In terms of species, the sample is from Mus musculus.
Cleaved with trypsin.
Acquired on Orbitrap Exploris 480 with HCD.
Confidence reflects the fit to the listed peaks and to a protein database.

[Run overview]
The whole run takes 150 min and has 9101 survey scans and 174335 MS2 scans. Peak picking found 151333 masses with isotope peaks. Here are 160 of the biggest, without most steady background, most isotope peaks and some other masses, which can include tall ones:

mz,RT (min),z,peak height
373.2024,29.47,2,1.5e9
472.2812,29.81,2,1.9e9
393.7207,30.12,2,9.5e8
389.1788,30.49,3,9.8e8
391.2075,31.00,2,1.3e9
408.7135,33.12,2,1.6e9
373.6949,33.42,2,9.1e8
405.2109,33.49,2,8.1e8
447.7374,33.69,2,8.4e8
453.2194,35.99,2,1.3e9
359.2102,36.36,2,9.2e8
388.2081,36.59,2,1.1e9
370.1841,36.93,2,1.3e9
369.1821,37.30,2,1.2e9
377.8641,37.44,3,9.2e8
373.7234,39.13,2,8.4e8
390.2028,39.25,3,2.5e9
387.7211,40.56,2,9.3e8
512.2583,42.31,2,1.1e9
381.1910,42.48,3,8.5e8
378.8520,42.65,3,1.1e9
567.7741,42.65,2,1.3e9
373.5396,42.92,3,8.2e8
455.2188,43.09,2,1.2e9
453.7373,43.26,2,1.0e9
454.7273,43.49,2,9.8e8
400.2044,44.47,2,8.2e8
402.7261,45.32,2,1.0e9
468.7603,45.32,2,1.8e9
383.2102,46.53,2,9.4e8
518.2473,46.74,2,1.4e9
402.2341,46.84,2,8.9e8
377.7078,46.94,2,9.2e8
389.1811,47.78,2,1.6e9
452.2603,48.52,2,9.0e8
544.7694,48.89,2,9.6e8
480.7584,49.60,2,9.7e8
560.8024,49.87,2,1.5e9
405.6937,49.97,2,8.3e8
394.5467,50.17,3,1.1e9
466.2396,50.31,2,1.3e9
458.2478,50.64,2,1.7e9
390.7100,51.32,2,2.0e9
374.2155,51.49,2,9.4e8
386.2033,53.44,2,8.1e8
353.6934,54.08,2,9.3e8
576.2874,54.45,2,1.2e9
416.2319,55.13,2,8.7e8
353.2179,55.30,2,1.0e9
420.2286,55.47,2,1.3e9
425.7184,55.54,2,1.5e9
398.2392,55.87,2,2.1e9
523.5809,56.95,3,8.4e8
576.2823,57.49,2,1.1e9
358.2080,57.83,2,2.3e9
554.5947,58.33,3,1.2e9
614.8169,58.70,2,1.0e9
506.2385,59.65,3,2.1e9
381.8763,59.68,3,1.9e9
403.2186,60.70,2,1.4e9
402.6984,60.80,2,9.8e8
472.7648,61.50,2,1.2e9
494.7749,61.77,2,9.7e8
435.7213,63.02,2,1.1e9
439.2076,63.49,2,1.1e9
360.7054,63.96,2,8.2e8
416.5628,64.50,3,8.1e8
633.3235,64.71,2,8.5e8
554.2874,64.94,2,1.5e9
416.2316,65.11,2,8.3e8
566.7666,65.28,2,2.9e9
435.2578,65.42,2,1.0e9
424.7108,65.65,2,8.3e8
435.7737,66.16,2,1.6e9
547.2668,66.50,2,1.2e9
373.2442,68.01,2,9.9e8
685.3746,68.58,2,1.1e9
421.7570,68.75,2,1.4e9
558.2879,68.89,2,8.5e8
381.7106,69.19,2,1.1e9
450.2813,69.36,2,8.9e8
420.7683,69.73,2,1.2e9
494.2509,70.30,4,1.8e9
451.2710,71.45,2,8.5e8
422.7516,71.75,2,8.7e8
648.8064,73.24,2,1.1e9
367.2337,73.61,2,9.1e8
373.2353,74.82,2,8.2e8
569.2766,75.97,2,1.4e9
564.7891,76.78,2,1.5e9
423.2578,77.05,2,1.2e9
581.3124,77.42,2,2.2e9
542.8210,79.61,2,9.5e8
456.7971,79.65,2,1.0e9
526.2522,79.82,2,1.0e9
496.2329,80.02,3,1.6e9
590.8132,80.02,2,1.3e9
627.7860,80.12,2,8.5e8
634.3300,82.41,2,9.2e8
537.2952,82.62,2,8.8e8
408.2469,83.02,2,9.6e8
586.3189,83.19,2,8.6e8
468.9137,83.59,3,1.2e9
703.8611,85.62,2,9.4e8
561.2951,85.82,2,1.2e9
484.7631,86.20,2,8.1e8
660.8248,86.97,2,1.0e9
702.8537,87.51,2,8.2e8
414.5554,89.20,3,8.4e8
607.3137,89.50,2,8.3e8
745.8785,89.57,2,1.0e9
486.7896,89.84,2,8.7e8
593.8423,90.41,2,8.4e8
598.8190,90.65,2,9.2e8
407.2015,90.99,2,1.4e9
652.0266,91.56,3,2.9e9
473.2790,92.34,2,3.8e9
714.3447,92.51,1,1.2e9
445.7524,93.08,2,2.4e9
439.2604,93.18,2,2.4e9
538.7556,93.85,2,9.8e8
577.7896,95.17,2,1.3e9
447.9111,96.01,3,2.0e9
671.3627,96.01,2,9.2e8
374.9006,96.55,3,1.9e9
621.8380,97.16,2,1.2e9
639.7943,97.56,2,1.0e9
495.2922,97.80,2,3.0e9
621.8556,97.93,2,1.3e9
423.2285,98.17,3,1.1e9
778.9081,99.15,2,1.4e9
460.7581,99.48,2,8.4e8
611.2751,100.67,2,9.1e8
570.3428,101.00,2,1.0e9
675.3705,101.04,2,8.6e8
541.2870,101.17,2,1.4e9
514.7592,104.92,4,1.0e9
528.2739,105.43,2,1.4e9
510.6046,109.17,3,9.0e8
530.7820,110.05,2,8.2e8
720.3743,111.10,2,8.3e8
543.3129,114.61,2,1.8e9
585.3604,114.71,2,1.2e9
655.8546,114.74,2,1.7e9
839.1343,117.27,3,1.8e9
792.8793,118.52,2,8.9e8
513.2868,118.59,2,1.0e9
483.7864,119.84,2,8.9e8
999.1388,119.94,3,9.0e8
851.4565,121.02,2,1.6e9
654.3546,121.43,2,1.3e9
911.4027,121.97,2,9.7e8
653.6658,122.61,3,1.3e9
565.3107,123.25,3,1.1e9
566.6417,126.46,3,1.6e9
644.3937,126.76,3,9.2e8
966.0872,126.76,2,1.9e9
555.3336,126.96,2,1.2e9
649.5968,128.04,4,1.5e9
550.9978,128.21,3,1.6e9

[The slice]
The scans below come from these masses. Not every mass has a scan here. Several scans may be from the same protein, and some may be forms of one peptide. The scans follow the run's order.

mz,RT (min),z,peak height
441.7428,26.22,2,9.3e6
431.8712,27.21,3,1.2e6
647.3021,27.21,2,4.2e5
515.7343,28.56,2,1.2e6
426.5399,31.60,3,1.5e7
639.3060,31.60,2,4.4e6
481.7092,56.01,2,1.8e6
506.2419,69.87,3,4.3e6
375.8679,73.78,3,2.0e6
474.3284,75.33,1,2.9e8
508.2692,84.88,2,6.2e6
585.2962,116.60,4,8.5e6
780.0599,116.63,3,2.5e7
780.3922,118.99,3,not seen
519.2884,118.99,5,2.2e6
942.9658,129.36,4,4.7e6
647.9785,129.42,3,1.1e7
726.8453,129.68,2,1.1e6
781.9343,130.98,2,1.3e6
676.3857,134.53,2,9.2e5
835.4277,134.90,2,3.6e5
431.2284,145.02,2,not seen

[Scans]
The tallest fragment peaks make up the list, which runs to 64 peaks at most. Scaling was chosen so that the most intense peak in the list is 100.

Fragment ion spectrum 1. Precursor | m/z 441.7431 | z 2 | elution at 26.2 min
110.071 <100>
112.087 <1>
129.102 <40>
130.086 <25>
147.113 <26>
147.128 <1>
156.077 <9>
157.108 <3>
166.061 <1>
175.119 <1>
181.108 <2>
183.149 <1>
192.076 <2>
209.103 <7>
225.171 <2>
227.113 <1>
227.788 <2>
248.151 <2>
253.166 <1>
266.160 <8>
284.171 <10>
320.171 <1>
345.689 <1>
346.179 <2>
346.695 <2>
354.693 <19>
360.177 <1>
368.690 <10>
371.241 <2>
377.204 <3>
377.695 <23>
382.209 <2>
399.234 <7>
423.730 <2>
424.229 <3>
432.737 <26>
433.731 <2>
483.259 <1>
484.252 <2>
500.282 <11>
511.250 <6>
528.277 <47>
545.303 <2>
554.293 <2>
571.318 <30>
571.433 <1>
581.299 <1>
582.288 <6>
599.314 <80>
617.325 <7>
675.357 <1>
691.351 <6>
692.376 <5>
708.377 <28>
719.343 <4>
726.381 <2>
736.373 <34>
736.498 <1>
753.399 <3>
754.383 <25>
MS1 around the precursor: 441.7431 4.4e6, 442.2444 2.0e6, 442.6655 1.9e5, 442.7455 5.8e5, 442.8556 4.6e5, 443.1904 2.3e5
Peaks accounted for:
| m/z | ion |
|---|---|
| 147.113 | y(1) +K |
| 284.171 | y(2) +H |
| 484.252 | y(4) +EA |
| 726.381 | y(6) +LE |
| 399.234 | b(3) +RLE |
| 528.277 | b(4) +E |
| 599.314 | b(5) +A |
| 736.373 | b(6) +H |
| 368.690 | b(6)^2+ |
| 129.102 | y(1)-18 |
| 130.086 | y(1)-17 |
| 266.160 | y(2)-18 |
| 253.166 | b(2)-17 |
| 382.209 | b(3)-17 |
| 511.250 | b(4)-17 |
| 581.299 | b(5)-18 |
| 582.288 | b(5)-17 |
| 719.343 | b(6)-17 |
| 360.177 | b(6)-17^2+ |
| 371.241 | a(3) |
| 500.282 | a(4) |
| 571.318 | a(5) |
| 708.377 | a(6) |
| 432.737 | precursor-18^2+ |
| 181.108 | internal AH-28 |
| 209.103 | internal AH |
| 110.071 | imm. H |
| 112.087 | imm. R-17 |
Sequence: RLEEAHK (95%)
From: Spectrin beta chain, non-erythrocytic 1 (Sptbn1, Q62261)

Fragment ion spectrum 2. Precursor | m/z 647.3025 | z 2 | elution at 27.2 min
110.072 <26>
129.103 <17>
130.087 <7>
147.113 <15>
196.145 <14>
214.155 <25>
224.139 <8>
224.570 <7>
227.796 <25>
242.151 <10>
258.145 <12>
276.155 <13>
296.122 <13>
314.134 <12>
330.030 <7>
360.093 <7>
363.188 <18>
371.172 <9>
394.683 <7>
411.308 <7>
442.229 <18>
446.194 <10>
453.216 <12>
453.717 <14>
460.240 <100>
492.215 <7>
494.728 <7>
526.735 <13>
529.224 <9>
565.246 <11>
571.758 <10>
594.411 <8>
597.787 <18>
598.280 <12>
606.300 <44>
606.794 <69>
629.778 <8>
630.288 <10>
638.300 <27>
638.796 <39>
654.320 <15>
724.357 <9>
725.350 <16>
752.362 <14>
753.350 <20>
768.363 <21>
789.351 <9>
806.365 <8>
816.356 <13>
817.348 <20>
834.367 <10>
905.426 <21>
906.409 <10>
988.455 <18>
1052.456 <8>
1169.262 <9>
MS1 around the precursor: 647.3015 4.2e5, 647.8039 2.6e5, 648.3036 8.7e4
Peaks accounted for:
| m/z | ion |
|---|---|
| 147.113 | y(1) +K |
| 276.155 | y(2) +E |
| 363.188 | y(3) +S |
| 460.240 | y(4) +P |
| 654.320 | y(6) +GH |
| 768.363 | y(7) +N |
| 905.426 | y(8) +H |
| 453.216 | y(8)^2+ |
| 1052.456 | y(9) +M[Oxidation] |
| 526.735 | y(9)^2+ |
| 242.151 | b(2) +QL |
| 834.367 | b(7) |
| 129.103 | y(1)-18 |
| 130.087 | y(1)-17 |
| 258.145 | y(2)-18 |
| 442.229 | y(4)-18 |
| 988.455 | y(9)-64 |
| 224.139 | b(2)-18 |
| 371.172 | b(3)-18 |
| 816.356 | b(7)-18 |
| 817.348 | b(7)-17 |
| 565.246 | b(10)-18^2+ |
| 214.155 | a(2) |
| 638.300 | precursor-18^2+ |
| 638.796 | precursor-17^2+ |
| 296.122 | internal PSE-18 |
| 314.134 | internal PSE |
| 110.072 | imm. H |
Sequence: QLM[Oxidation]HNGHPSEK (99%)
From: Spectrin beta chain, non-erythrocytic 1 (Sptbn1, Q62261)

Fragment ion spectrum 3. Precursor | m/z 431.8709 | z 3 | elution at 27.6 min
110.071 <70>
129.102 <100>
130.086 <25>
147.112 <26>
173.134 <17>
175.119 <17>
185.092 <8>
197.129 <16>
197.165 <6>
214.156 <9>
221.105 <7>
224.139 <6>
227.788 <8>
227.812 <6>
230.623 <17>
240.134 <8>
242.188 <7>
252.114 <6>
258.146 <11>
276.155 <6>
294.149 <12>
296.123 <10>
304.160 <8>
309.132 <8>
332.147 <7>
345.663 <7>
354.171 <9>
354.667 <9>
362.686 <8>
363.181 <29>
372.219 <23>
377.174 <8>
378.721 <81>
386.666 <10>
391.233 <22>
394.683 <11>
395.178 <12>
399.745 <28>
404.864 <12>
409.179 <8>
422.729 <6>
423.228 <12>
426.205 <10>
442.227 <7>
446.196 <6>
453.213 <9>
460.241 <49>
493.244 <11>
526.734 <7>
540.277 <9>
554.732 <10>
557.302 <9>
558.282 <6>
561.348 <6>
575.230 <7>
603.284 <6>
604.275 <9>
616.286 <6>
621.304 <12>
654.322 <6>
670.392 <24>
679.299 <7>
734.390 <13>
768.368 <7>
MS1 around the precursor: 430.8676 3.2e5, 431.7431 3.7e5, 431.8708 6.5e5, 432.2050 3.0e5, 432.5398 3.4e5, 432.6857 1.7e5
Same neutral mass as scan 2, in a different charge state and at about the same time. The peaks in common include that scan's y(1), y(2), y(3), y(4), y(6), y(7), y(8)^2+ and y(9)^2+.
Peaks accounted for:
| m/z | ion |
|---|---|
| 147.112 | y(1) +K |
| 276.155 | y(2) +E |
| 363.181 | y(3) +S |
| 460.241 | y(4) +P |
| 230.623 | y(4)^2+ |
| 654.322 | y(6) +GH |
| 768.368 | y(7) +N |
| 453.213 | y(8)^2+ +H |
| 526.734 | y(9)^2+ +M[Oxidation] |
| 129.102 | y(1)-18 |
| 130.086 | y(1)-17 |
| 258.146 | y(2)-18 |
| 442.227 | y(4)-18 |
| 224.139 | b(2)-18 |
| 679.299 | b(6)-18 |
| 409.179 | b(7)-17^2+ |
| 214.156 | a(2) |
| 426.205 | precursor-17^3+ |
| 309.132 | internal HNG |
| 110.071 | imm. H |
Sequence: QLM[Oxidation]HNGHPSEK (99%)
From: Spectrin beta chain, non-erythrocytic 1 (Sptbn1, Q62261)

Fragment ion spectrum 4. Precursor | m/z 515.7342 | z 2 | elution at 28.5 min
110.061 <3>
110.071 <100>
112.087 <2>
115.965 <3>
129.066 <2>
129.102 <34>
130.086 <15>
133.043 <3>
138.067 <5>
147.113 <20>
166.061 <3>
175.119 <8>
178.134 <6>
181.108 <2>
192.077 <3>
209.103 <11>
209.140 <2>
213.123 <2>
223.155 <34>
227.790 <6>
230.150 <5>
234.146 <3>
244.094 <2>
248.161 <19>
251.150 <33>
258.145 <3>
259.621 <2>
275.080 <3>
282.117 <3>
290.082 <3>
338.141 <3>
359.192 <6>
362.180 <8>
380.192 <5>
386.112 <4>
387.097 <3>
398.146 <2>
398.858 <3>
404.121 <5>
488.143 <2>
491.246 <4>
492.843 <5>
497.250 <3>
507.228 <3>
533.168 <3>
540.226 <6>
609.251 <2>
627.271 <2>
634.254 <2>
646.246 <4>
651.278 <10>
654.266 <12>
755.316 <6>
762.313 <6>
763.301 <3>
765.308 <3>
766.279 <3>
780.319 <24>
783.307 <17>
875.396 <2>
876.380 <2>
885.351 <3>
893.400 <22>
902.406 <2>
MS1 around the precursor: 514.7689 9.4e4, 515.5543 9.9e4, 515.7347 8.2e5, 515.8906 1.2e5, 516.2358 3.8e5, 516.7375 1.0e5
Peaks accounted for:
| m/z | ion |
|---|---|
| 147.113 | y(1) +K |
| 248.161 | y(2) +T |
| 491.246 | y(4) +NE |
| 651.278 | y(5) +C[Carbamidomethyl] |
| 780.319 | y(6) +E |
| 893.400 | y(7) +L |
| 251.150 | b(2) +HL |
| 380.192 | b(3) +E |
| 540.226 | b(4) +C[Carbamidomethyl] |
| 654.266 | b(5) +N |
| 783.307 | b(6) +E |
| 129.102 | y(1)-18 |
| 130.086 | y(1)-17 |
| 230.150 | y(2)-18 |
| 359.192 | y(3)-18 |
| 634.254 | y(5)-17 |
| 762.313 | y(6)-18 |
| 763.301 | y(6)-17 |
| 875.396 | y(7)-18 |
| 876.380 | y(7)-17 |
| 362.180 | b(3)-18 |
| 766.279 | b(6)-17 |
| 223.155 | a(2) |
| 755.316 | a(6) |
| 507.228 | precursor-17^2+ |
| 244.094 | internal NE |
| 275.080 | internal C[Carbamidomethyl]N |
| 290.082 | internal EC[Carbamidomethyl] |
| 386.112 | internal EC[Carbamidomethyl]N-18 |
| 404.121 | internal EC[Carbamidomethyl]N |
| 533.168 | internal EC[Carbamidomethyl]NE |
| 110.071 | imm. H |
| 133.043 | imm. C(cam) |
Sequence: HLEC[Carbamidomethyl]NETK (99%)
From: Spectrin beta chain, non-erythrocytic 1 (Sptbn1, Q62261)

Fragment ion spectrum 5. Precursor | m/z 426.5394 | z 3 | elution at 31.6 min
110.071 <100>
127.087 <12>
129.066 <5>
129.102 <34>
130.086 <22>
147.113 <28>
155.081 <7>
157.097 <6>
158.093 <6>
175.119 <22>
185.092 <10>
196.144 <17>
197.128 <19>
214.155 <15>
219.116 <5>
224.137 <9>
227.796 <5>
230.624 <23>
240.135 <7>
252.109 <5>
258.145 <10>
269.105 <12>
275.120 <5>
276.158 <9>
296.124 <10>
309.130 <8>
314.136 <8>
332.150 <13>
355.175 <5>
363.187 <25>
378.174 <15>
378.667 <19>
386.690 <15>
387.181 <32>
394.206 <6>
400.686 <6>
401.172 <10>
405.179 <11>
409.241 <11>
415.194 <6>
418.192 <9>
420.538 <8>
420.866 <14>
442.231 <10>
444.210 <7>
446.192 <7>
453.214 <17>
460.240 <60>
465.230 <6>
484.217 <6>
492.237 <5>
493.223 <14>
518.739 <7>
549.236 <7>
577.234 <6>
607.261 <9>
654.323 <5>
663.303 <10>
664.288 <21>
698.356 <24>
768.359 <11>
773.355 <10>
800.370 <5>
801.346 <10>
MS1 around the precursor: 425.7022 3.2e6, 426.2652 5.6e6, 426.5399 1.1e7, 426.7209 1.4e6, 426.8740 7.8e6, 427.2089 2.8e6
Relative to scan 2, the neutral mass is about 15.99 Da lighter. Shared peaks include scan 2's y(1), y(2), y(3), y(4), y(6), y(7) and y(8)^2+. Moved by the same mass, divided by the ion's charge: scan 2's y(9)^2+ to 518.739.
Peaks accounted for:
| m/z | ion |
|---|---|
| 147.113 | y(1) +K |
| 276.158 | y(2) +E |
| 363.187 | y(3) +S |
| 460.240 | y(4) +P |
| 230.624 | y(4)^2+ |
| 654.323 | y(6) +GH |
| 768.359 | y(7) +N |
| 453.214 | y(8)^2+ +H |
| 518.739 | y(9)^2+ +M |
| 129.102 | y(1)-18 |
| 130.086 | y(1)-17 |
| 258.145 | y(2)-18 |
| 442.231 | y(4)-18 |
| 444.210 | y(8)-18^2+ |
| 224.137 | b(2)-18 |
| 355.175 | b(3)-18 |
| 492.237 | b(4)-18 |
| 493.223 | b(4)-17 |
| 607.261 | b(5)-17 |
| 663.303 | b(6)-18 |
| 664.288 | b(6)-17 |
| 332.150 | b(6)-18^2+ |
| 800.370 | b(7)-18 |
| 801.346 | b(7)-17 |
| 400.686 | b(7)-18^2+ |
| 401.172 | b(7)-17^2+ |
| 214.155 | a(2) |
| 420.538 | precursor-18^3+ |
| 420.866 | precursor-17^3+ |
| 157.097 | internal PS-28 |
| 185.092 | internal PS |
| 252.109 | internal HN |
| 269.105 | internal MH |
| 296.124 | internal PSE-18 |
| 309.130 | internal HNG |
| 314.136 | internal PSE |
| 446.192 | internal HNGH |
| 110.071 | imm. H |
Sequence: QLMHNGHPSEK (99%)
From: Spectrin beta chain, non-erythrocytic 1 (Sptbn1, Q62261)

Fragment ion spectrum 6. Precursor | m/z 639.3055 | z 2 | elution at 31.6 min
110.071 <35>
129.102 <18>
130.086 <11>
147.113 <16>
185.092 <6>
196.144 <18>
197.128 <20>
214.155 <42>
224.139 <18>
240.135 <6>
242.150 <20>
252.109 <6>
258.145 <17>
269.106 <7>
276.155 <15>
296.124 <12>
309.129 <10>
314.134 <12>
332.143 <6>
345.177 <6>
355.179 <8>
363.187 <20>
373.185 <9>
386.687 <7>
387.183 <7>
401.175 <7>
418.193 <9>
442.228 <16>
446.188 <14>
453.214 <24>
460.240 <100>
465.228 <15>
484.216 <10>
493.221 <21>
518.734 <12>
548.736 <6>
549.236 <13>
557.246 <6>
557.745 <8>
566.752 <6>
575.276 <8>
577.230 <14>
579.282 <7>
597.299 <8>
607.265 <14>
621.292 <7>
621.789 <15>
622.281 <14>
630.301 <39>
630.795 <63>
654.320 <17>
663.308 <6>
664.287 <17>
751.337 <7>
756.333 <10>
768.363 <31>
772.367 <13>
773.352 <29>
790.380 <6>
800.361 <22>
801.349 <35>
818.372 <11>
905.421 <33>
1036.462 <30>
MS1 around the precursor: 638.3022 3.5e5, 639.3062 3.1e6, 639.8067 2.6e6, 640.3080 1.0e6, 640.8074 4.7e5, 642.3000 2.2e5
The same neutral mass as scan 5, in a different charge state and at about the same time. Recurring here: scan 5's y(1), y(2), y(3), y(4), y(6), y(7), y(8)^2+ and y(9)^2+.
Peaks accounted for:
| m/z | ion |
|---|---|
| 147.113 | y(1) +K |
| 276.155 | y(2) +E |
| 363.187 | y(3) +S |
| 460.240 | y(4) +P |
| 597.299 | y(5) +H |
| 654.320 | y(6) +G |
| 768.363 | y(7) +N |
| 905.421 | y(8) +H |
| 453.214 | y(8)^2+ |
| 1036.462 | y(9) +M |
| 518.734 | y(9)^2+ |
| 575.276 | y(10)^2+ +L |
| 242.150 | b(2) +QL |
| 818.372 | b(7) |
| 129.102 | y(1)-18 |
| 130.086 | y(1)-17 |
| 258.145 | y(2)-18 |
| 345.177 | y(3)-18 |
| 442.228 | y(4)-18 |
| 579.282 | y(5)-18 |
| 751.337 | y(7)-17 |
| 224.139 | b(2)-18 |
| 355.179 | b(3)-18 |
| 493.221 | b(4)-17 |
| 607.265 | b(5)-17 |
| 663.308 | b(6)-18 |
| 664.287 | b(6)-17 |
| 800.361 | b(7)-18 |
| 801.349 | b(7)-17 |
| 401.175 | b(7)-17^2+ |
| 557.246 | b(10)-18^2+ |
| 557.745 | b(10)-17^2+ |
| 214.155 | a(2) |
| 790.380 | a(7) |
| 630.301 | precursor-18^2+ |
| 630.795 | precursor-17^2+ |
| 185.092 | internal PS |
| 252.109 | internal HN |
| 269.106 | internal MH |
| 296.124 | internal PSE-18 |
| 309.129 | internal HNG |
| 314.134 | internal PSE |
| 446.188 | internal HNGH |
| 110.071 | imm. H |
Sequence: QLMHNGHPSEK (99%)
From: Spectrin beta chain, non-erythrocytic 1 (Sptbn1, Q62261)

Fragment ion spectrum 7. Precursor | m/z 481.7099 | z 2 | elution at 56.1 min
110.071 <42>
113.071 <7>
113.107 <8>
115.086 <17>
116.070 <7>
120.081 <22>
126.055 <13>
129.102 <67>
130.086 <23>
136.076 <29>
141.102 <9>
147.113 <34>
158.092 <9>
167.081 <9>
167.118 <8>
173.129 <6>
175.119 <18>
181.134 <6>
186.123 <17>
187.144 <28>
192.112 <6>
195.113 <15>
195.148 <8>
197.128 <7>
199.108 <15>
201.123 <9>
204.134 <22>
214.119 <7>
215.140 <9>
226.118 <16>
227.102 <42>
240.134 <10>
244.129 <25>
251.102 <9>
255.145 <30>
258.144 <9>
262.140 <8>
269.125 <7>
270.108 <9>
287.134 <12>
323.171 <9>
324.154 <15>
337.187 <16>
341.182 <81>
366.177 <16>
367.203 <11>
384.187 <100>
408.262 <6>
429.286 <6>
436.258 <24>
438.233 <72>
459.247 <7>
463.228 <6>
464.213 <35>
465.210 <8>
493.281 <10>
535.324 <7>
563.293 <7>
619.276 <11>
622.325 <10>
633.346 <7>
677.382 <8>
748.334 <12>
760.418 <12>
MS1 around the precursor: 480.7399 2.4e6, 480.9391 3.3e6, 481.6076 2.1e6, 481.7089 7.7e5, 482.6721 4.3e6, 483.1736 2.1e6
Peaks accounted for:
| m/z | ion |
|---|---|
| 175.119 | y(1) +R |
| 459.247 | y(3) +HF |
| 619.276 | y(4) +C[Carbamidomethyl] |
| 158.092 | y(1)-17 |
| 110.071 | imm. H |
| 120.081 | imm. F |
Sequence: DDLC[Carbamidomethyl]HFR (90%)
From: RB1-inducible coiled-coil protein 1 (Rb1cc1, Q9ESK9)

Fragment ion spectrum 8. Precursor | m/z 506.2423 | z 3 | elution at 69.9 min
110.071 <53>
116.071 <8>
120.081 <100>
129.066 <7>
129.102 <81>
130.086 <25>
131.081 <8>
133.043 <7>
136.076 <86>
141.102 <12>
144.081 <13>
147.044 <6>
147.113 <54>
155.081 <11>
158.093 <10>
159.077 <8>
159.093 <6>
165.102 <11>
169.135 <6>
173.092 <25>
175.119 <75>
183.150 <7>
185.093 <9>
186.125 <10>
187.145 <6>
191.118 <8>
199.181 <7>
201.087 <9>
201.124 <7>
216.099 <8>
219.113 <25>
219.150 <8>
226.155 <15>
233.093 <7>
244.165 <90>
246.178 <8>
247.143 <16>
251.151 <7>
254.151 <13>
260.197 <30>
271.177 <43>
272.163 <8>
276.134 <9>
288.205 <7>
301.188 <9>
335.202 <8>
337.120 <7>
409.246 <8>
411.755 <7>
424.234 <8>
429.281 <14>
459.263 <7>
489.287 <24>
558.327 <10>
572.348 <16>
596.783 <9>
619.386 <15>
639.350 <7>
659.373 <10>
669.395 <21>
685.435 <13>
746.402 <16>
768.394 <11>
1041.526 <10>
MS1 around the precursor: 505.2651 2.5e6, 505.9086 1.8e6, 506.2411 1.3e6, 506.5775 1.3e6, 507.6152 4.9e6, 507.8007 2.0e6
Peaks accounted for:
| m/z | ion |
|---|---|
| 147.113 | y(1) +K |
| 260.197 | y(2) +L |
| 639.350 | y(5) +QNH |
| 768.394 | y(6) +E |
| 1041.526 | y(8) +C[Carbamidomethyl]L |
| 201.087 | b(2) +AE |
| 129.102 | y(1)-18 |
| 130.086 | y(1)-17 |
| 173.092 | a(2) |
| 110.071 | imm. H |
| 120.081 | imm. F |
| 133.043 | imm. C(cam) |
Sequence: AEFQC[Carbamidomethyl]LEQNHLK (60%)
From: RB1-inducible coiled-coil protein 1 (Rb1cc1, Q9ESK9), if the peptide is right

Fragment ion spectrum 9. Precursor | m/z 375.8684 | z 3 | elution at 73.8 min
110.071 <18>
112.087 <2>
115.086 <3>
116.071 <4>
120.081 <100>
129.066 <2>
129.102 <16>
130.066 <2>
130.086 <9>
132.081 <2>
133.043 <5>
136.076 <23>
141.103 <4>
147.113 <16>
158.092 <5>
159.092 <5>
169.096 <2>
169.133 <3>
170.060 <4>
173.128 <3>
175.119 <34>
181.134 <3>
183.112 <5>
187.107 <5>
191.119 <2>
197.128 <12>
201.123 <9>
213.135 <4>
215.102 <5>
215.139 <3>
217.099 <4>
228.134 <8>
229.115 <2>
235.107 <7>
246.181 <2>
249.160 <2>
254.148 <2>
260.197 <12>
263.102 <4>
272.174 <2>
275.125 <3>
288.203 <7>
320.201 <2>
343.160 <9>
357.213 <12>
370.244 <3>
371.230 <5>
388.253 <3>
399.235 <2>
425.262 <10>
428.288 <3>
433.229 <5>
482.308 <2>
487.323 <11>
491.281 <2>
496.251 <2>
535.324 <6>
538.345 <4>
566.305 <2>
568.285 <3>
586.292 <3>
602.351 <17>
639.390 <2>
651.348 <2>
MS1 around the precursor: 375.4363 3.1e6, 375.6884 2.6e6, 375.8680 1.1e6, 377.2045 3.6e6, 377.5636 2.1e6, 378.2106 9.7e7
Peaks accounted for:
| m/z | ion |
|---|---|
| 175.119 | y(1) +R |
| 288.203 | y(2) +I |
| 425.262 | y(3) +H |
| 213.135 | y(3)^2+ |
| 538.345 | y(4) +L |
| 639.390 | y(5) +T |
| 320.201 | y(5)^2+ |
| 158.092 | y(1)-17 |
| 433.229 | y(7)-18^2+ |
| 215.139 | a(2) |
| 110.071 | imm. H |
| 112.087 | imm. R-17 |
Sequence: ELEDTLHIR (99%)
From: RB1-inducible coiled-coil protein 1 (Rb1cc1, Q9ESK9)

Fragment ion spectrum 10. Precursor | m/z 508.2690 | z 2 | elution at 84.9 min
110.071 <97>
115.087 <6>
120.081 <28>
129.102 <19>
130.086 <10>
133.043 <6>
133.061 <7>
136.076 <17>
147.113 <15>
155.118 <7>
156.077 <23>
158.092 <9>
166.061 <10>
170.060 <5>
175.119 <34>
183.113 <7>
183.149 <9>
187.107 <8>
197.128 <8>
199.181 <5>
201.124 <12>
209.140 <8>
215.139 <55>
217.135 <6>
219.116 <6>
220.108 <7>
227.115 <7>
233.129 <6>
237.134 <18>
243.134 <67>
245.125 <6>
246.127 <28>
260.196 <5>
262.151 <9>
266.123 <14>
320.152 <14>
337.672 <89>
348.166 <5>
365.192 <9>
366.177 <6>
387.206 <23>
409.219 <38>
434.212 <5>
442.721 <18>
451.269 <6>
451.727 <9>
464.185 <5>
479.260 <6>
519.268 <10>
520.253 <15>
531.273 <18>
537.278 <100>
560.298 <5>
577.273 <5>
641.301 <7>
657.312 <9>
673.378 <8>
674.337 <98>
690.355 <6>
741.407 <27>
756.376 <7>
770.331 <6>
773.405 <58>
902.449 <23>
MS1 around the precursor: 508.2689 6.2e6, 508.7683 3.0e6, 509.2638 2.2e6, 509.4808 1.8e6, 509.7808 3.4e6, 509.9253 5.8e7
Peaks accounted for:
| m/z | ion |
|---|---|
| 175.119 | y(1) +R |
| 262.151 | y(2) +S |
| 409.219 | y(3) +F |
| 537.278 | y(4) +Q |
| 674.337 | y(5) +H |
| 337.672 | y(5)^2+ |
| 773.405 | y(6) +V |
| 387.206 | y(6)^2+ |
| 902.449 | y(7) +E |
| 451.727 | y(7)^2+ |
| 243.134 | b(2) +LE |
| 479.260 | b(4) +VH |
| 158.092 | y(1)-17 |
| 245.125 | y(2)-17 |
| 519.268 | y(4)-18 |
| 520.253 | y(4)-17 |
| 657.312 | y(5)-17 |
| 756.376 | y(6)-17 |
| 442.721 | y(7)-18^2+ |
| 215.139 | a(2) |
| 451.269 | a(4) |
| 209.140 | internal VH-28 |
| 237.134 | internal VH |
| 266.123 | internal HQ |
| 348.166 | internal EVH-18 |
| 365.192 | internal VHQ |
| 366.177 | internal EVH |
| 110.071 | imm. H |
| 120.081 | imm. F |
Sequence: LEVHQFSR (99%)
From: Spectrin beta chain, non-erythrocytic 1 (Sptbn1, Q62261)

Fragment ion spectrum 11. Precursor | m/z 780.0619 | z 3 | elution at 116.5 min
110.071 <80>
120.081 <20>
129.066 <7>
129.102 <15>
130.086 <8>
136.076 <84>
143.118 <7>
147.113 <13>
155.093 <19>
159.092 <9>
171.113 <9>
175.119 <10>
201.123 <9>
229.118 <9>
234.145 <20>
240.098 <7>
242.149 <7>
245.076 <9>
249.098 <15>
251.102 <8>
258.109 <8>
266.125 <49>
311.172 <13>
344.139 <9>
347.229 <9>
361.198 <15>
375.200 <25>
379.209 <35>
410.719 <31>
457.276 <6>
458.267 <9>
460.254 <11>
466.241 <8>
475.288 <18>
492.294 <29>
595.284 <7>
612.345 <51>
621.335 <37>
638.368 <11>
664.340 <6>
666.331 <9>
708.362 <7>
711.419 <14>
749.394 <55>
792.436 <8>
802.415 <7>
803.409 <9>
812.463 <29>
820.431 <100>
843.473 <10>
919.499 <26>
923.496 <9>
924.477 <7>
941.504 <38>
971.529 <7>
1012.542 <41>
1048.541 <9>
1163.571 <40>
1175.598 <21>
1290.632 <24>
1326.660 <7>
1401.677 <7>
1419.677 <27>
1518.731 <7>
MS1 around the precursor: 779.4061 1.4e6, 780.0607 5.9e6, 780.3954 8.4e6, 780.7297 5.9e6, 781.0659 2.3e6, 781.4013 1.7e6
Peaks accounted for:
| m/z | ion |
|---|---|
| 147.113 | y(1) +K |
| 234.145 | y(2) +S |
| 347.229 | y(3) +L |
| 475.288 | y(4) +Q |
| 612.345 | y(5) +H |
| 711.419 | y(6) +V |
| 812.463 | y(7) +T |
| 941.504 | y(8) +E |
| 1012.542 | y(9) +A |
| 1175.598 | y(10) +Y |
| 1290.632 | y(11) +D |
| 1419.677 | y(12) +E |
| 1518.731 | y(13) +V |
| 266.125 | b(2) +HQ |
| 379.209 | b(3) +I |
| 492.294 | b(4) +L |
| 621.335 | b(5) +E |
| 311.172 | b(5)^2+ |
| 749.394 | b(6) +Q |
| 375.200 | b(6)^2+ |
| 820.431 | b(7) +A |
| 410.719 | b(7)^2+ |
| 919.499 | b(8) +V |
| 460.254 | b(8)^2+ |
| 1048.541 | b(9) +E |
| 1163.571 | b(10) +D |
| 129.102 | y(1)-18 |
| 130.086 | y(1)-17 |
| 457.276 | y(4)-18 |
| 923.496 | y(8)-18 |
| 924.477 | y(8)-17 |
| 249.098 | b(2)-17 |
| 361.198 | b(3)-18 |
| 802.415 | b(7)-18 |
| 803.409 | b(7)-17 |
| 792.436 | a(7) |
| 143.118 | internal AV-28 |
| 171.113 | internal AV |
| 201.123 | internal TV |
| 229.118 | internal VE |
| 240.098 | internal EQ-18 |
| 242.149 | internal QI |
| 245.076 | internal ED |
| 258.109 | internal EQ |
| 466.241 | internal TVHQ |
| 110.071 | imm. H |
| 136.076 | imm. Y |
Sequence: HQILEQAVEDYAETVHQLSK (99%)
From: Spectrin beta chain, non-erythrocytic 1 (Sptbn1, Q62261)

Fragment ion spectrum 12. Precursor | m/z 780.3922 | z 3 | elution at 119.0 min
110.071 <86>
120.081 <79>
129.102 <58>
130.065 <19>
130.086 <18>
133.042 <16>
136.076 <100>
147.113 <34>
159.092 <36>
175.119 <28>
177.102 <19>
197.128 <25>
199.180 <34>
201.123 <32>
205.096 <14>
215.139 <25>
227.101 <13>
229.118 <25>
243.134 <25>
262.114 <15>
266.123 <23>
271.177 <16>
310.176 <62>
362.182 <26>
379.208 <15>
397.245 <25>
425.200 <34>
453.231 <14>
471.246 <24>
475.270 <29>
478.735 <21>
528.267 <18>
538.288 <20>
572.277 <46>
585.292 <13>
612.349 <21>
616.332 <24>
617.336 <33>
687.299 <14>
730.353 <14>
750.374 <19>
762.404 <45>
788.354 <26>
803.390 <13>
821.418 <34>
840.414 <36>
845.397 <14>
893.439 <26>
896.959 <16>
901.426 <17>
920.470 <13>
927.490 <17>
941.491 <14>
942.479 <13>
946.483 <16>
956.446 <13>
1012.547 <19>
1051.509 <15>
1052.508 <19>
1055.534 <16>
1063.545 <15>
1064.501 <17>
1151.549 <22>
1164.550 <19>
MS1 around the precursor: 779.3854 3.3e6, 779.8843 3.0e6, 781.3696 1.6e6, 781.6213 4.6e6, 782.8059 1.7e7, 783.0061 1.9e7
Relative to scan 11, this peptide measures about 0.99 Da heavier. Recurring here: that scan's b(2), b(3), y(1), y(5), y(8) and y(9). Shifted by that mass: scan 11's b(6) to 750.374, b(7) to 821.418, b(8) to 920.470, b(10) to 1164.550.
Peaks accounted for:
| m/z | ion |
|---|---|
| 147.113 | y(1) +K |
| 612.349 | y(5) |
| 941.491 | y(8) +ETV |
| 1012.547 | y(9) +A |
| 266.123 | b(2) +HQ |
| 379.208 | b(3) +I |
| 750.374 | b(6) +LEQ[Deamidated] |
| 821.418 | b(7) +A |
| 920.470 | b(8) +V |
| 1164.550 | b(10) +ED |
| 129.102 | y(1)-18 |
| 130.086 | y(1)-17 |
| 362.182 | b(3)-17 |
| 475.270 | b(4)-17 |
| 803.390 | b(7)-18 |
| 110.071 | imm. H |
| 136.076 | imm. Y |
Sequence: HQILEQ[Deamidated]AVEDYAETVHQLSK (95%)
From: Spectrin beta chain, non-erythrocytic 1 (Sptbn1, Q62261)

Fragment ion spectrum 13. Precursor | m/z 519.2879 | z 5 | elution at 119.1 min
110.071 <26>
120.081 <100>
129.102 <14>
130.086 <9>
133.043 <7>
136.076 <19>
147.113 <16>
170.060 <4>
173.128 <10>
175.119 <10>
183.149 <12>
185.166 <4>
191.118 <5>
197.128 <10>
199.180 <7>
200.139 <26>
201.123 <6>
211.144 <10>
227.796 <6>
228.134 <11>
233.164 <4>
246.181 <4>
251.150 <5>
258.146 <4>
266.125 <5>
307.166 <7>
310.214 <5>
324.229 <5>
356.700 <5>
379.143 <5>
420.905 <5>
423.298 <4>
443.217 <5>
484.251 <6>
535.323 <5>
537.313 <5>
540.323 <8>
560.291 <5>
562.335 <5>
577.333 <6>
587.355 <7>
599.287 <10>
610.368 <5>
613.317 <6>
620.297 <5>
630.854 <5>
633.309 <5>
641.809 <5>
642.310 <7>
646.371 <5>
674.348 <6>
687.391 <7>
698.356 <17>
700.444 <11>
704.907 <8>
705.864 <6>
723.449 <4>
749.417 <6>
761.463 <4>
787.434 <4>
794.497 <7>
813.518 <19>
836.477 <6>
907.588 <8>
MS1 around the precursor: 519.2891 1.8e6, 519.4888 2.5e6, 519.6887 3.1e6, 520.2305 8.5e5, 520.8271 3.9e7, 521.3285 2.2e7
Peaks accounted for:
| m/z | ion |
|---|---|
| 147.113 | y(1) +K |
| 246.181 | y(2) +V |
| 610.368 | y(5) +HNL |
| 723.449 | y(6) +L |
| 794.497 | y(7) +A |
| 907.588 | y(8) +L |
| 704.907 | y(12)^2+ |
| 761.463 | y(13)^2+ +L |
| 540.323 | y(14)^3+ +P |
| 197.128 | b(2) +VP |
| 310.214 | b(3) +L |
| 423.298 | b(4) +L |
| 698.356 | b(6) +C[Carbamidomethyl]D |
| 129.102 | y(1)-18 |
| 130.086 | y(1)-17 |
| 183.149 | internal PL-28 |
| 200.139 | internal NL-28 |
| 211.144 | internal PL |
| 228.134 | internal NL |
| 251.150 | internal LH |
| 266.125 | internal HQ |
| 324.229 | internal PLL |
| 599.287 | internal PLLC[Carbamidomethyl]D |
| 613.317 | internal PLHQH |
| 110.071 | imm. H |
| 120.081 | imm. F |
| 133.043 | imm. C(cam) |
Sequence: VPLLC[Carbamidomethyl]DFEPLHQHVLALHNLVK (99%)
From: RB1-inducible coiled-coil protein 1 (Rb1cc1, Q9ESK9)

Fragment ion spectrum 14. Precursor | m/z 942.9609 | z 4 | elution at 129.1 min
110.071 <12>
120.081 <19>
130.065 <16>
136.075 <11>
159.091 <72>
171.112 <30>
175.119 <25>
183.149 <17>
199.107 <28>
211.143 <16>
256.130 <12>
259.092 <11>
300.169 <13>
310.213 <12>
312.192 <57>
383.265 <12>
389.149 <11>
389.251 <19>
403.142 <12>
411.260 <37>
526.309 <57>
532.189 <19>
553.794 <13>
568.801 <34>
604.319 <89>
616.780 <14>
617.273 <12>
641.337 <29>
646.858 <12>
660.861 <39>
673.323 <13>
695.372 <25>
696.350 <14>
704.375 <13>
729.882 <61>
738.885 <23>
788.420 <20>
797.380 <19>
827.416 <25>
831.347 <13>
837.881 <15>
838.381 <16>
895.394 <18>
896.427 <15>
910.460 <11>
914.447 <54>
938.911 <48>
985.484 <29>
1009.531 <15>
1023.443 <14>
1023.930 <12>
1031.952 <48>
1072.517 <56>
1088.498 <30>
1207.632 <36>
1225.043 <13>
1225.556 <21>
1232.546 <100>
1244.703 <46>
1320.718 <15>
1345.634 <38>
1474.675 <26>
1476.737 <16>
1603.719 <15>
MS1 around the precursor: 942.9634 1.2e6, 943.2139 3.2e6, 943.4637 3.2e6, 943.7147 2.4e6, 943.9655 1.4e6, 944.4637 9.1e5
Peaks accounted for:
| m/z | ion |
|---|---|
| 175.119 | y(1) +R |
| 389.251 | y(3) +TI |
| 526.309 | y(4) +H |
| 641.337 | y(5) +D |
| 827.416 | y(6) +W |
| 914.447 | y(7) +S |
| 985.484 | y(8) +A |
| 1072.517 | y(9) +S |
| 1232.546 | y(10) +C[Carbamidomethyl] |
| 616.780 | y(10)^2+ |
| 1345.634 | y(11) +I |
| 673.323 | y(11)^2+ |
| 1474.675 | y(12) +E |
| 1603.719 | y(13) +E |
| 837.881 | y(14)^2+ +A |
| 895.394 | y(15)^2+ +D |
| 938.911 | y(16)^2+ +S |
| 1031.952 | y(17)^2+ +W |
| 1088.498 | y(18)^2+ +L |
| 199.107 | b(2) +TP |
| 312.192 | b(3) +L |
| 411.260 | b(4) +V |
| 568.801 | b(11)^2+ |
| 1207.632 | b(12) +A |
| 604.319 | b(12)^2+ |
| 1320.718 | b(13) +I |
| 660.861 | b(13)^2+ |
| 704.375 | b(14)^2+ +S |
| 1023.443 | y(17)-17^2+ |
| 695.372 | b(14)-18^2+ |
| 738.885 | b(15)-18^2+ |
| 788.420 | b(16)-18^2+ |
| 171.112 | a(2) |
| 383.265 | a(4) |
| 183.149 | internal PL-28 |
| 211.143 | internal PL |
| 259.092 | internal EE |
| 300.169 | internal LW |
| 310.213 | internal PLV |
| 110.071 | imm. H |
| 159.091 | imm. W |
| 838.381 | y(14)^2+ iso1 |
Sequence: TPLVTLSGHTEAISSVLWSDAEEIC[Carbamidomethyl]SASWDHTIR (99%)
From: Ribosome biogenesis protein WDR12 (Wdr12, Q9JJA4)

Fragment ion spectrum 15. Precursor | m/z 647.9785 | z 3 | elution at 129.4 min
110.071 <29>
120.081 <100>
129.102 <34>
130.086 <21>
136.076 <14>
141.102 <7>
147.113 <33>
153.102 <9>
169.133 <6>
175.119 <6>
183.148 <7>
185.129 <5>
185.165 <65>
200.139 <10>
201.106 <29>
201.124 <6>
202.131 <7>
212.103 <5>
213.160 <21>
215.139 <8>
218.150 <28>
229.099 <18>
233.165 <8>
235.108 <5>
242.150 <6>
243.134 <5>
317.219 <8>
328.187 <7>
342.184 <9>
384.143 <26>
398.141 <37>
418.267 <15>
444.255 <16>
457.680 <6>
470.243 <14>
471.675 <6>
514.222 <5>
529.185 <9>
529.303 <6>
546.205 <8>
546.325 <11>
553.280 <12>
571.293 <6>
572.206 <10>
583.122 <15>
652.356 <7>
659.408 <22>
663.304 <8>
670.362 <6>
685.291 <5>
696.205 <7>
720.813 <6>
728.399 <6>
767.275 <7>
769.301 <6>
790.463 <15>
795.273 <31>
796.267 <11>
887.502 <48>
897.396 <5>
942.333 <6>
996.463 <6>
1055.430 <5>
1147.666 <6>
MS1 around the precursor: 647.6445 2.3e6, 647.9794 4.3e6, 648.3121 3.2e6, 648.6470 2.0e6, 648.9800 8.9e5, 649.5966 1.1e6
Peaks accounted for: -
Sequence: unassigned

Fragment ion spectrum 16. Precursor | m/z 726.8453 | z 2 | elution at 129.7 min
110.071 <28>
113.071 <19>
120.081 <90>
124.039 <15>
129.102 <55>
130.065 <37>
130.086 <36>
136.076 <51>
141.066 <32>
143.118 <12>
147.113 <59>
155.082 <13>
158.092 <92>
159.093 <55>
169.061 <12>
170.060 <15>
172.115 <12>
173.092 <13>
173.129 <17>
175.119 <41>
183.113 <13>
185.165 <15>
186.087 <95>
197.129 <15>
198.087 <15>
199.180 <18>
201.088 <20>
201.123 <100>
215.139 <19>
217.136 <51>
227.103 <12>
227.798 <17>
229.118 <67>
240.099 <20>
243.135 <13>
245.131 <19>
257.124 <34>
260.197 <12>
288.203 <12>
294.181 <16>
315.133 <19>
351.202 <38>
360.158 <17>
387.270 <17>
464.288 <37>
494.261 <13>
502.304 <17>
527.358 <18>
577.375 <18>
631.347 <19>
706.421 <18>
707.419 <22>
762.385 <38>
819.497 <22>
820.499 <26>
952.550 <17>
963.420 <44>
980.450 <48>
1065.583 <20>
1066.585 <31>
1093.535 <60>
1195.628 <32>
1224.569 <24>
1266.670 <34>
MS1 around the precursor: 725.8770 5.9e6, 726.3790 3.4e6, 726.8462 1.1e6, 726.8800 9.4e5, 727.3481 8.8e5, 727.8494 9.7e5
Peaks accounted for:
| m/z | ion |
|---|---|
| 175.119 | y(1) +R |
| 288.203 | y(2) +I |
| 387.270 | y(3) +V |
| 502.304 | y(4) +D |
| 631.347 | y(5) +E |
| 762.385 | y(6) +M |
| 980.450 | y(7) +W[Dioxidation] |
| 1093.535 | y(8) +L |
| 1224.569 | y(9) +M |
| 229.118 | b(2) +DL |
| 360.158 | b(3) +M |
| 158.092 | y(1)-17 |
| 963.420 | y(7)-17 |
| 201.123 | a(2) |
| 159.093 | imm. W |
Sequence: DLMLW[Dioxidation]MEDVIR (90%)
From: Spectrin beta chain, non-erythrocytic 1 (Sptbn1, Q62261)

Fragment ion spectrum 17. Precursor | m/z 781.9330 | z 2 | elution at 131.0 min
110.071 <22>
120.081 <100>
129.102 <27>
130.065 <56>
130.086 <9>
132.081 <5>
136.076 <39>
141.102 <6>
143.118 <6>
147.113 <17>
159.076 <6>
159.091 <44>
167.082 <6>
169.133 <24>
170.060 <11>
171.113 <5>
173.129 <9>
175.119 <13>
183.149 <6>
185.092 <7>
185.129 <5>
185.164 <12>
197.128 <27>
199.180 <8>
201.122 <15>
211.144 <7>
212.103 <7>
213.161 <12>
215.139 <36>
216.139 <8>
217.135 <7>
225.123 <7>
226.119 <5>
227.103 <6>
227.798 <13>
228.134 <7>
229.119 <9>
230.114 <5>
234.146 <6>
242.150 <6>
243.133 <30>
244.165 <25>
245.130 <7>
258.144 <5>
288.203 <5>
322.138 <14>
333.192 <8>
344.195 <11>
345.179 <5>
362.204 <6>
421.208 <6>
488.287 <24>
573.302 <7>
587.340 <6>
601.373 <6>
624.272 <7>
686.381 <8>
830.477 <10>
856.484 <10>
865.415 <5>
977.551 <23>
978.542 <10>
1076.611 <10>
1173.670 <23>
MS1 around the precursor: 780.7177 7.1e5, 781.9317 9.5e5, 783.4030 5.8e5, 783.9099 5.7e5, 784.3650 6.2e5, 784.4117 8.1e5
Peaks accounted for:
| m/z | ion |
|---|---|
| 147.113 | y(1) +K |
| 244.165 | y(2) +P |
| 488.287 | y(4) +PF |
| 601.373 | y(5) +L |
| 830.477 | y(7) +TQ |
| 977.551 | y(8) +F |
| 1076.611 | y(9) +V |
| 1173.670 | y(10) +P |
| 587.340 | y(10)^2+ |
| 243.133 | b(2) +EL |
| 129.102 | y(1)-18 |
| 130.086 | y(1)-17 |
| 225.123 | b(2)-18 |
| 215.139 | a(2) |
| 362.204 | a(3) |
| 344.195 | internal FPV |
| 573.302 | internal PVFTQ |
| 120.081 | imm. F |
Sequence: ELFPVFTQLPFPK (99%)
From: Bombesin receptor-activated protein C6orf89 homolog (Q99KU6)

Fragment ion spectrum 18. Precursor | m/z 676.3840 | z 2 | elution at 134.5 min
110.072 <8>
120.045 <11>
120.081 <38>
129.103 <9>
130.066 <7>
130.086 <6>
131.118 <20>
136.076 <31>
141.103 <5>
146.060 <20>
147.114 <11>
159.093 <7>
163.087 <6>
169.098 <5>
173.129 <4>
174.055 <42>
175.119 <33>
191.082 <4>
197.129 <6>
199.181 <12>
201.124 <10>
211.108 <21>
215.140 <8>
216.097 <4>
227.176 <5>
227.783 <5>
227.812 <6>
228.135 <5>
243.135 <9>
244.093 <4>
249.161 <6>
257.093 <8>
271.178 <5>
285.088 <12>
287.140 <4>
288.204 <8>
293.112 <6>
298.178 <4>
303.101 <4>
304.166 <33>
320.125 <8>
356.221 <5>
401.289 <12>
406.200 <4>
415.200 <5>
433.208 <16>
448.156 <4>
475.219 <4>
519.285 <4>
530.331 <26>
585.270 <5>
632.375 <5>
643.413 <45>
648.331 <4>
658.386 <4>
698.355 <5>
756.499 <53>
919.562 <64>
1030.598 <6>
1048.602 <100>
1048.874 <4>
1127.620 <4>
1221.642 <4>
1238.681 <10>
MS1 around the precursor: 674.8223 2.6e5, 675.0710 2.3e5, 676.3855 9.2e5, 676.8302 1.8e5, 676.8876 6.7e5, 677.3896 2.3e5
Peaks accounted for:
| m/z | ion |
|---|---|
| 175.119 | y(1) +R |
| 288.204 | y(2) +L |
| 401.289 | y(3) +L |
| 530.331 | y(4) +E |
| 643.413 | y(5) +L |
| 756.499 | y(6) +L |
| 919.562 | y(7) +Y |
| 1048.602 | y(8) +E |
| 1238.681 | y(9) +W[Trp->Kynurenin] |
| 304.166 | b(2) +LW[Trp->Kynurenin] |
| 433.208 | b(3) +E |
| 271.178 | y(2)-17 |
| 1030.598 | y(8)-18 |
| 1221.642 | y(9)-17 |
| 415.200 | b(3)-18 |
| 199.181 | internal LL-28 |
| 215.140 | internal LE-28 |
| 227.176 | internal LL |
| 243.135 | internal LE |
| 293.112 | internal EY |
| 320.125 | internal W[Trp->Kynurenin]E |
| 356.221 | internal LLE |
| 406.200 | internal EYL |
| 519.285 | internal EYLL |
| 136.076 | imm. Y |
| 159.093 | imm. W |
Sequence: LW[Trp->Kynurenin]EYLLELLR (90%)
From: Spectrin beta chain, non-erythrocytic 1 (Sptbn1, Q62261)

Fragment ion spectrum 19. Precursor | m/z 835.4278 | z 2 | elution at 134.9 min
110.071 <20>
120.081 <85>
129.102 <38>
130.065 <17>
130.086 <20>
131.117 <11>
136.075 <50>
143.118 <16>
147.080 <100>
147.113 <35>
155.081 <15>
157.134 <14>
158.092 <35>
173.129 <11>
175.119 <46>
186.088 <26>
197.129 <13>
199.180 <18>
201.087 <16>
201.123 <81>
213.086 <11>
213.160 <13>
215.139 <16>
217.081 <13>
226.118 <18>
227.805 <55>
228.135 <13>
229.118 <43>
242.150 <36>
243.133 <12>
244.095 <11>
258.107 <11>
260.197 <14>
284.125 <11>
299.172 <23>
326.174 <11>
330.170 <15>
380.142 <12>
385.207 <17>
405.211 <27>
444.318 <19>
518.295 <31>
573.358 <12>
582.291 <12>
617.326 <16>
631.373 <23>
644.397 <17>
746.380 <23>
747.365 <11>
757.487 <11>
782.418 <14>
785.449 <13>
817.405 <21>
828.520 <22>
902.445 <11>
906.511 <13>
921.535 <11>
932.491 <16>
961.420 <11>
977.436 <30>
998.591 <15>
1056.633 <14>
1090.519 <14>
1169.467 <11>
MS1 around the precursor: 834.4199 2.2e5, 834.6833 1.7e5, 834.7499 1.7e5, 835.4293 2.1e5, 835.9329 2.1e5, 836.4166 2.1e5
Peaks accounted for: -
Sequence: none found

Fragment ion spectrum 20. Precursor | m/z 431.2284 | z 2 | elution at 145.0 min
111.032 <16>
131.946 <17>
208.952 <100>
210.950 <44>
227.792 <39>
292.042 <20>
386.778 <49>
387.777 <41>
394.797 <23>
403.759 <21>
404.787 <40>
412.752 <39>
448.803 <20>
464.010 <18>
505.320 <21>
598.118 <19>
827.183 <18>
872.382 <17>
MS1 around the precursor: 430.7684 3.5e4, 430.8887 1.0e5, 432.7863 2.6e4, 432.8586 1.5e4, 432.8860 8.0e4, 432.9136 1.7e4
Peaks accounted for: -
Sequence: none found

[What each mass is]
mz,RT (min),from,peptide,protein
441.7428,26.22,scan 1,RLEEAHK,Sptbn1
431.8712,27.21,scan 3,QLM[Oxidation]HNGHPSEK,Sptbn1
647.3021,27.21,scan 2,QLM[Oxidation]HNGHPSEK,Sptbn1
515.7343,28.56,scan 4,HLEC[Carbamidomethyl]NETK,Sptbn1
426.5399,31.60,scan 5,QLMHNGHPSEK,Sptbn1
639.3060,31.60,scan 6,QLMHNGHPSEK,Sptbn1
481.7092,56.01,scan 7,DDLC[Carbamidomethyl]HFR,Rb1cc1
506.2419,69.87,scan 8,AEFQC[Carbamidomethyl]LEQNHLK (uncertain),"Rb1cc1, if the peptide is right"
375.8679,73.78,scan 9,ELEDTLHIR,Rb1cc1
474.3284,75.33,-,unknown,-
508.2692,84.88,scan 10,LEVHQFSR,Sptbn1
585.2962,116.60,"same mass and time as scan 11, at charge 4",HQILEQAVEDYAETVHQLSK,Sptbn1
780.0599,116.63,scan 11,HQILEQAVEDYAETVHQLSK,Sptbn1
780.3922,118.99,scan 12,HQILEQ[Deamidated]AVEDYAETVHQLSK,Sptbn1
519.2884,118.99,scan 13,VPLLC[Carbamidomethyl]DFEPLHQHVLALHNLVK,Rb1cc1
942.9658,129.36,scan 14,TPLVTLSGHTEAISSVLWSDAEEIC[Carbamidomethyl]SASWDHTIR,Wdr12
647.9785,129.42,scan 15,unknown,-
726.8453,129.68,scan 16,DLMLW[Dioxidation]MEDVIR,Sptbn1
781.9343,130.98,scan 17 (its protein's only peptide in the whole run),ELFPVFTQLPFPK,Bombesin receptor-activated protein C6orf89 homolog (Q99KU6) (rests on one peptide)
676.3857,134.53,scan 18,LW[Trp->Kynurenin]EYLLELLR,Sptbn1
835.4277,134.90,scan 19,unknown,-
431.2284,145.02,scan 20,unknown,-

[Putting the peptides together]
- Scans 1, 2, 3, 4, 5, 6, 10, 11, 12, 16 and 18: 7 peptides of Spectrin beta chain, non-erythrocytic 1 (Sptbn1, Q62261). These scans cover residues 509-518, 914-924, 961-968, 1587-1593, 1634-1653, 1922-1932 and 2017-2024 of its 2363 residues.
- Scans 7, 9 and 13: 3 peptides of RB1-inducible coiled-coil protein 1 (Rb1cc1, Q9ESK9). These scans cover residues 598-619, 816-822 and 986-994 of its 1588 residues. Scan 8 may belong here too.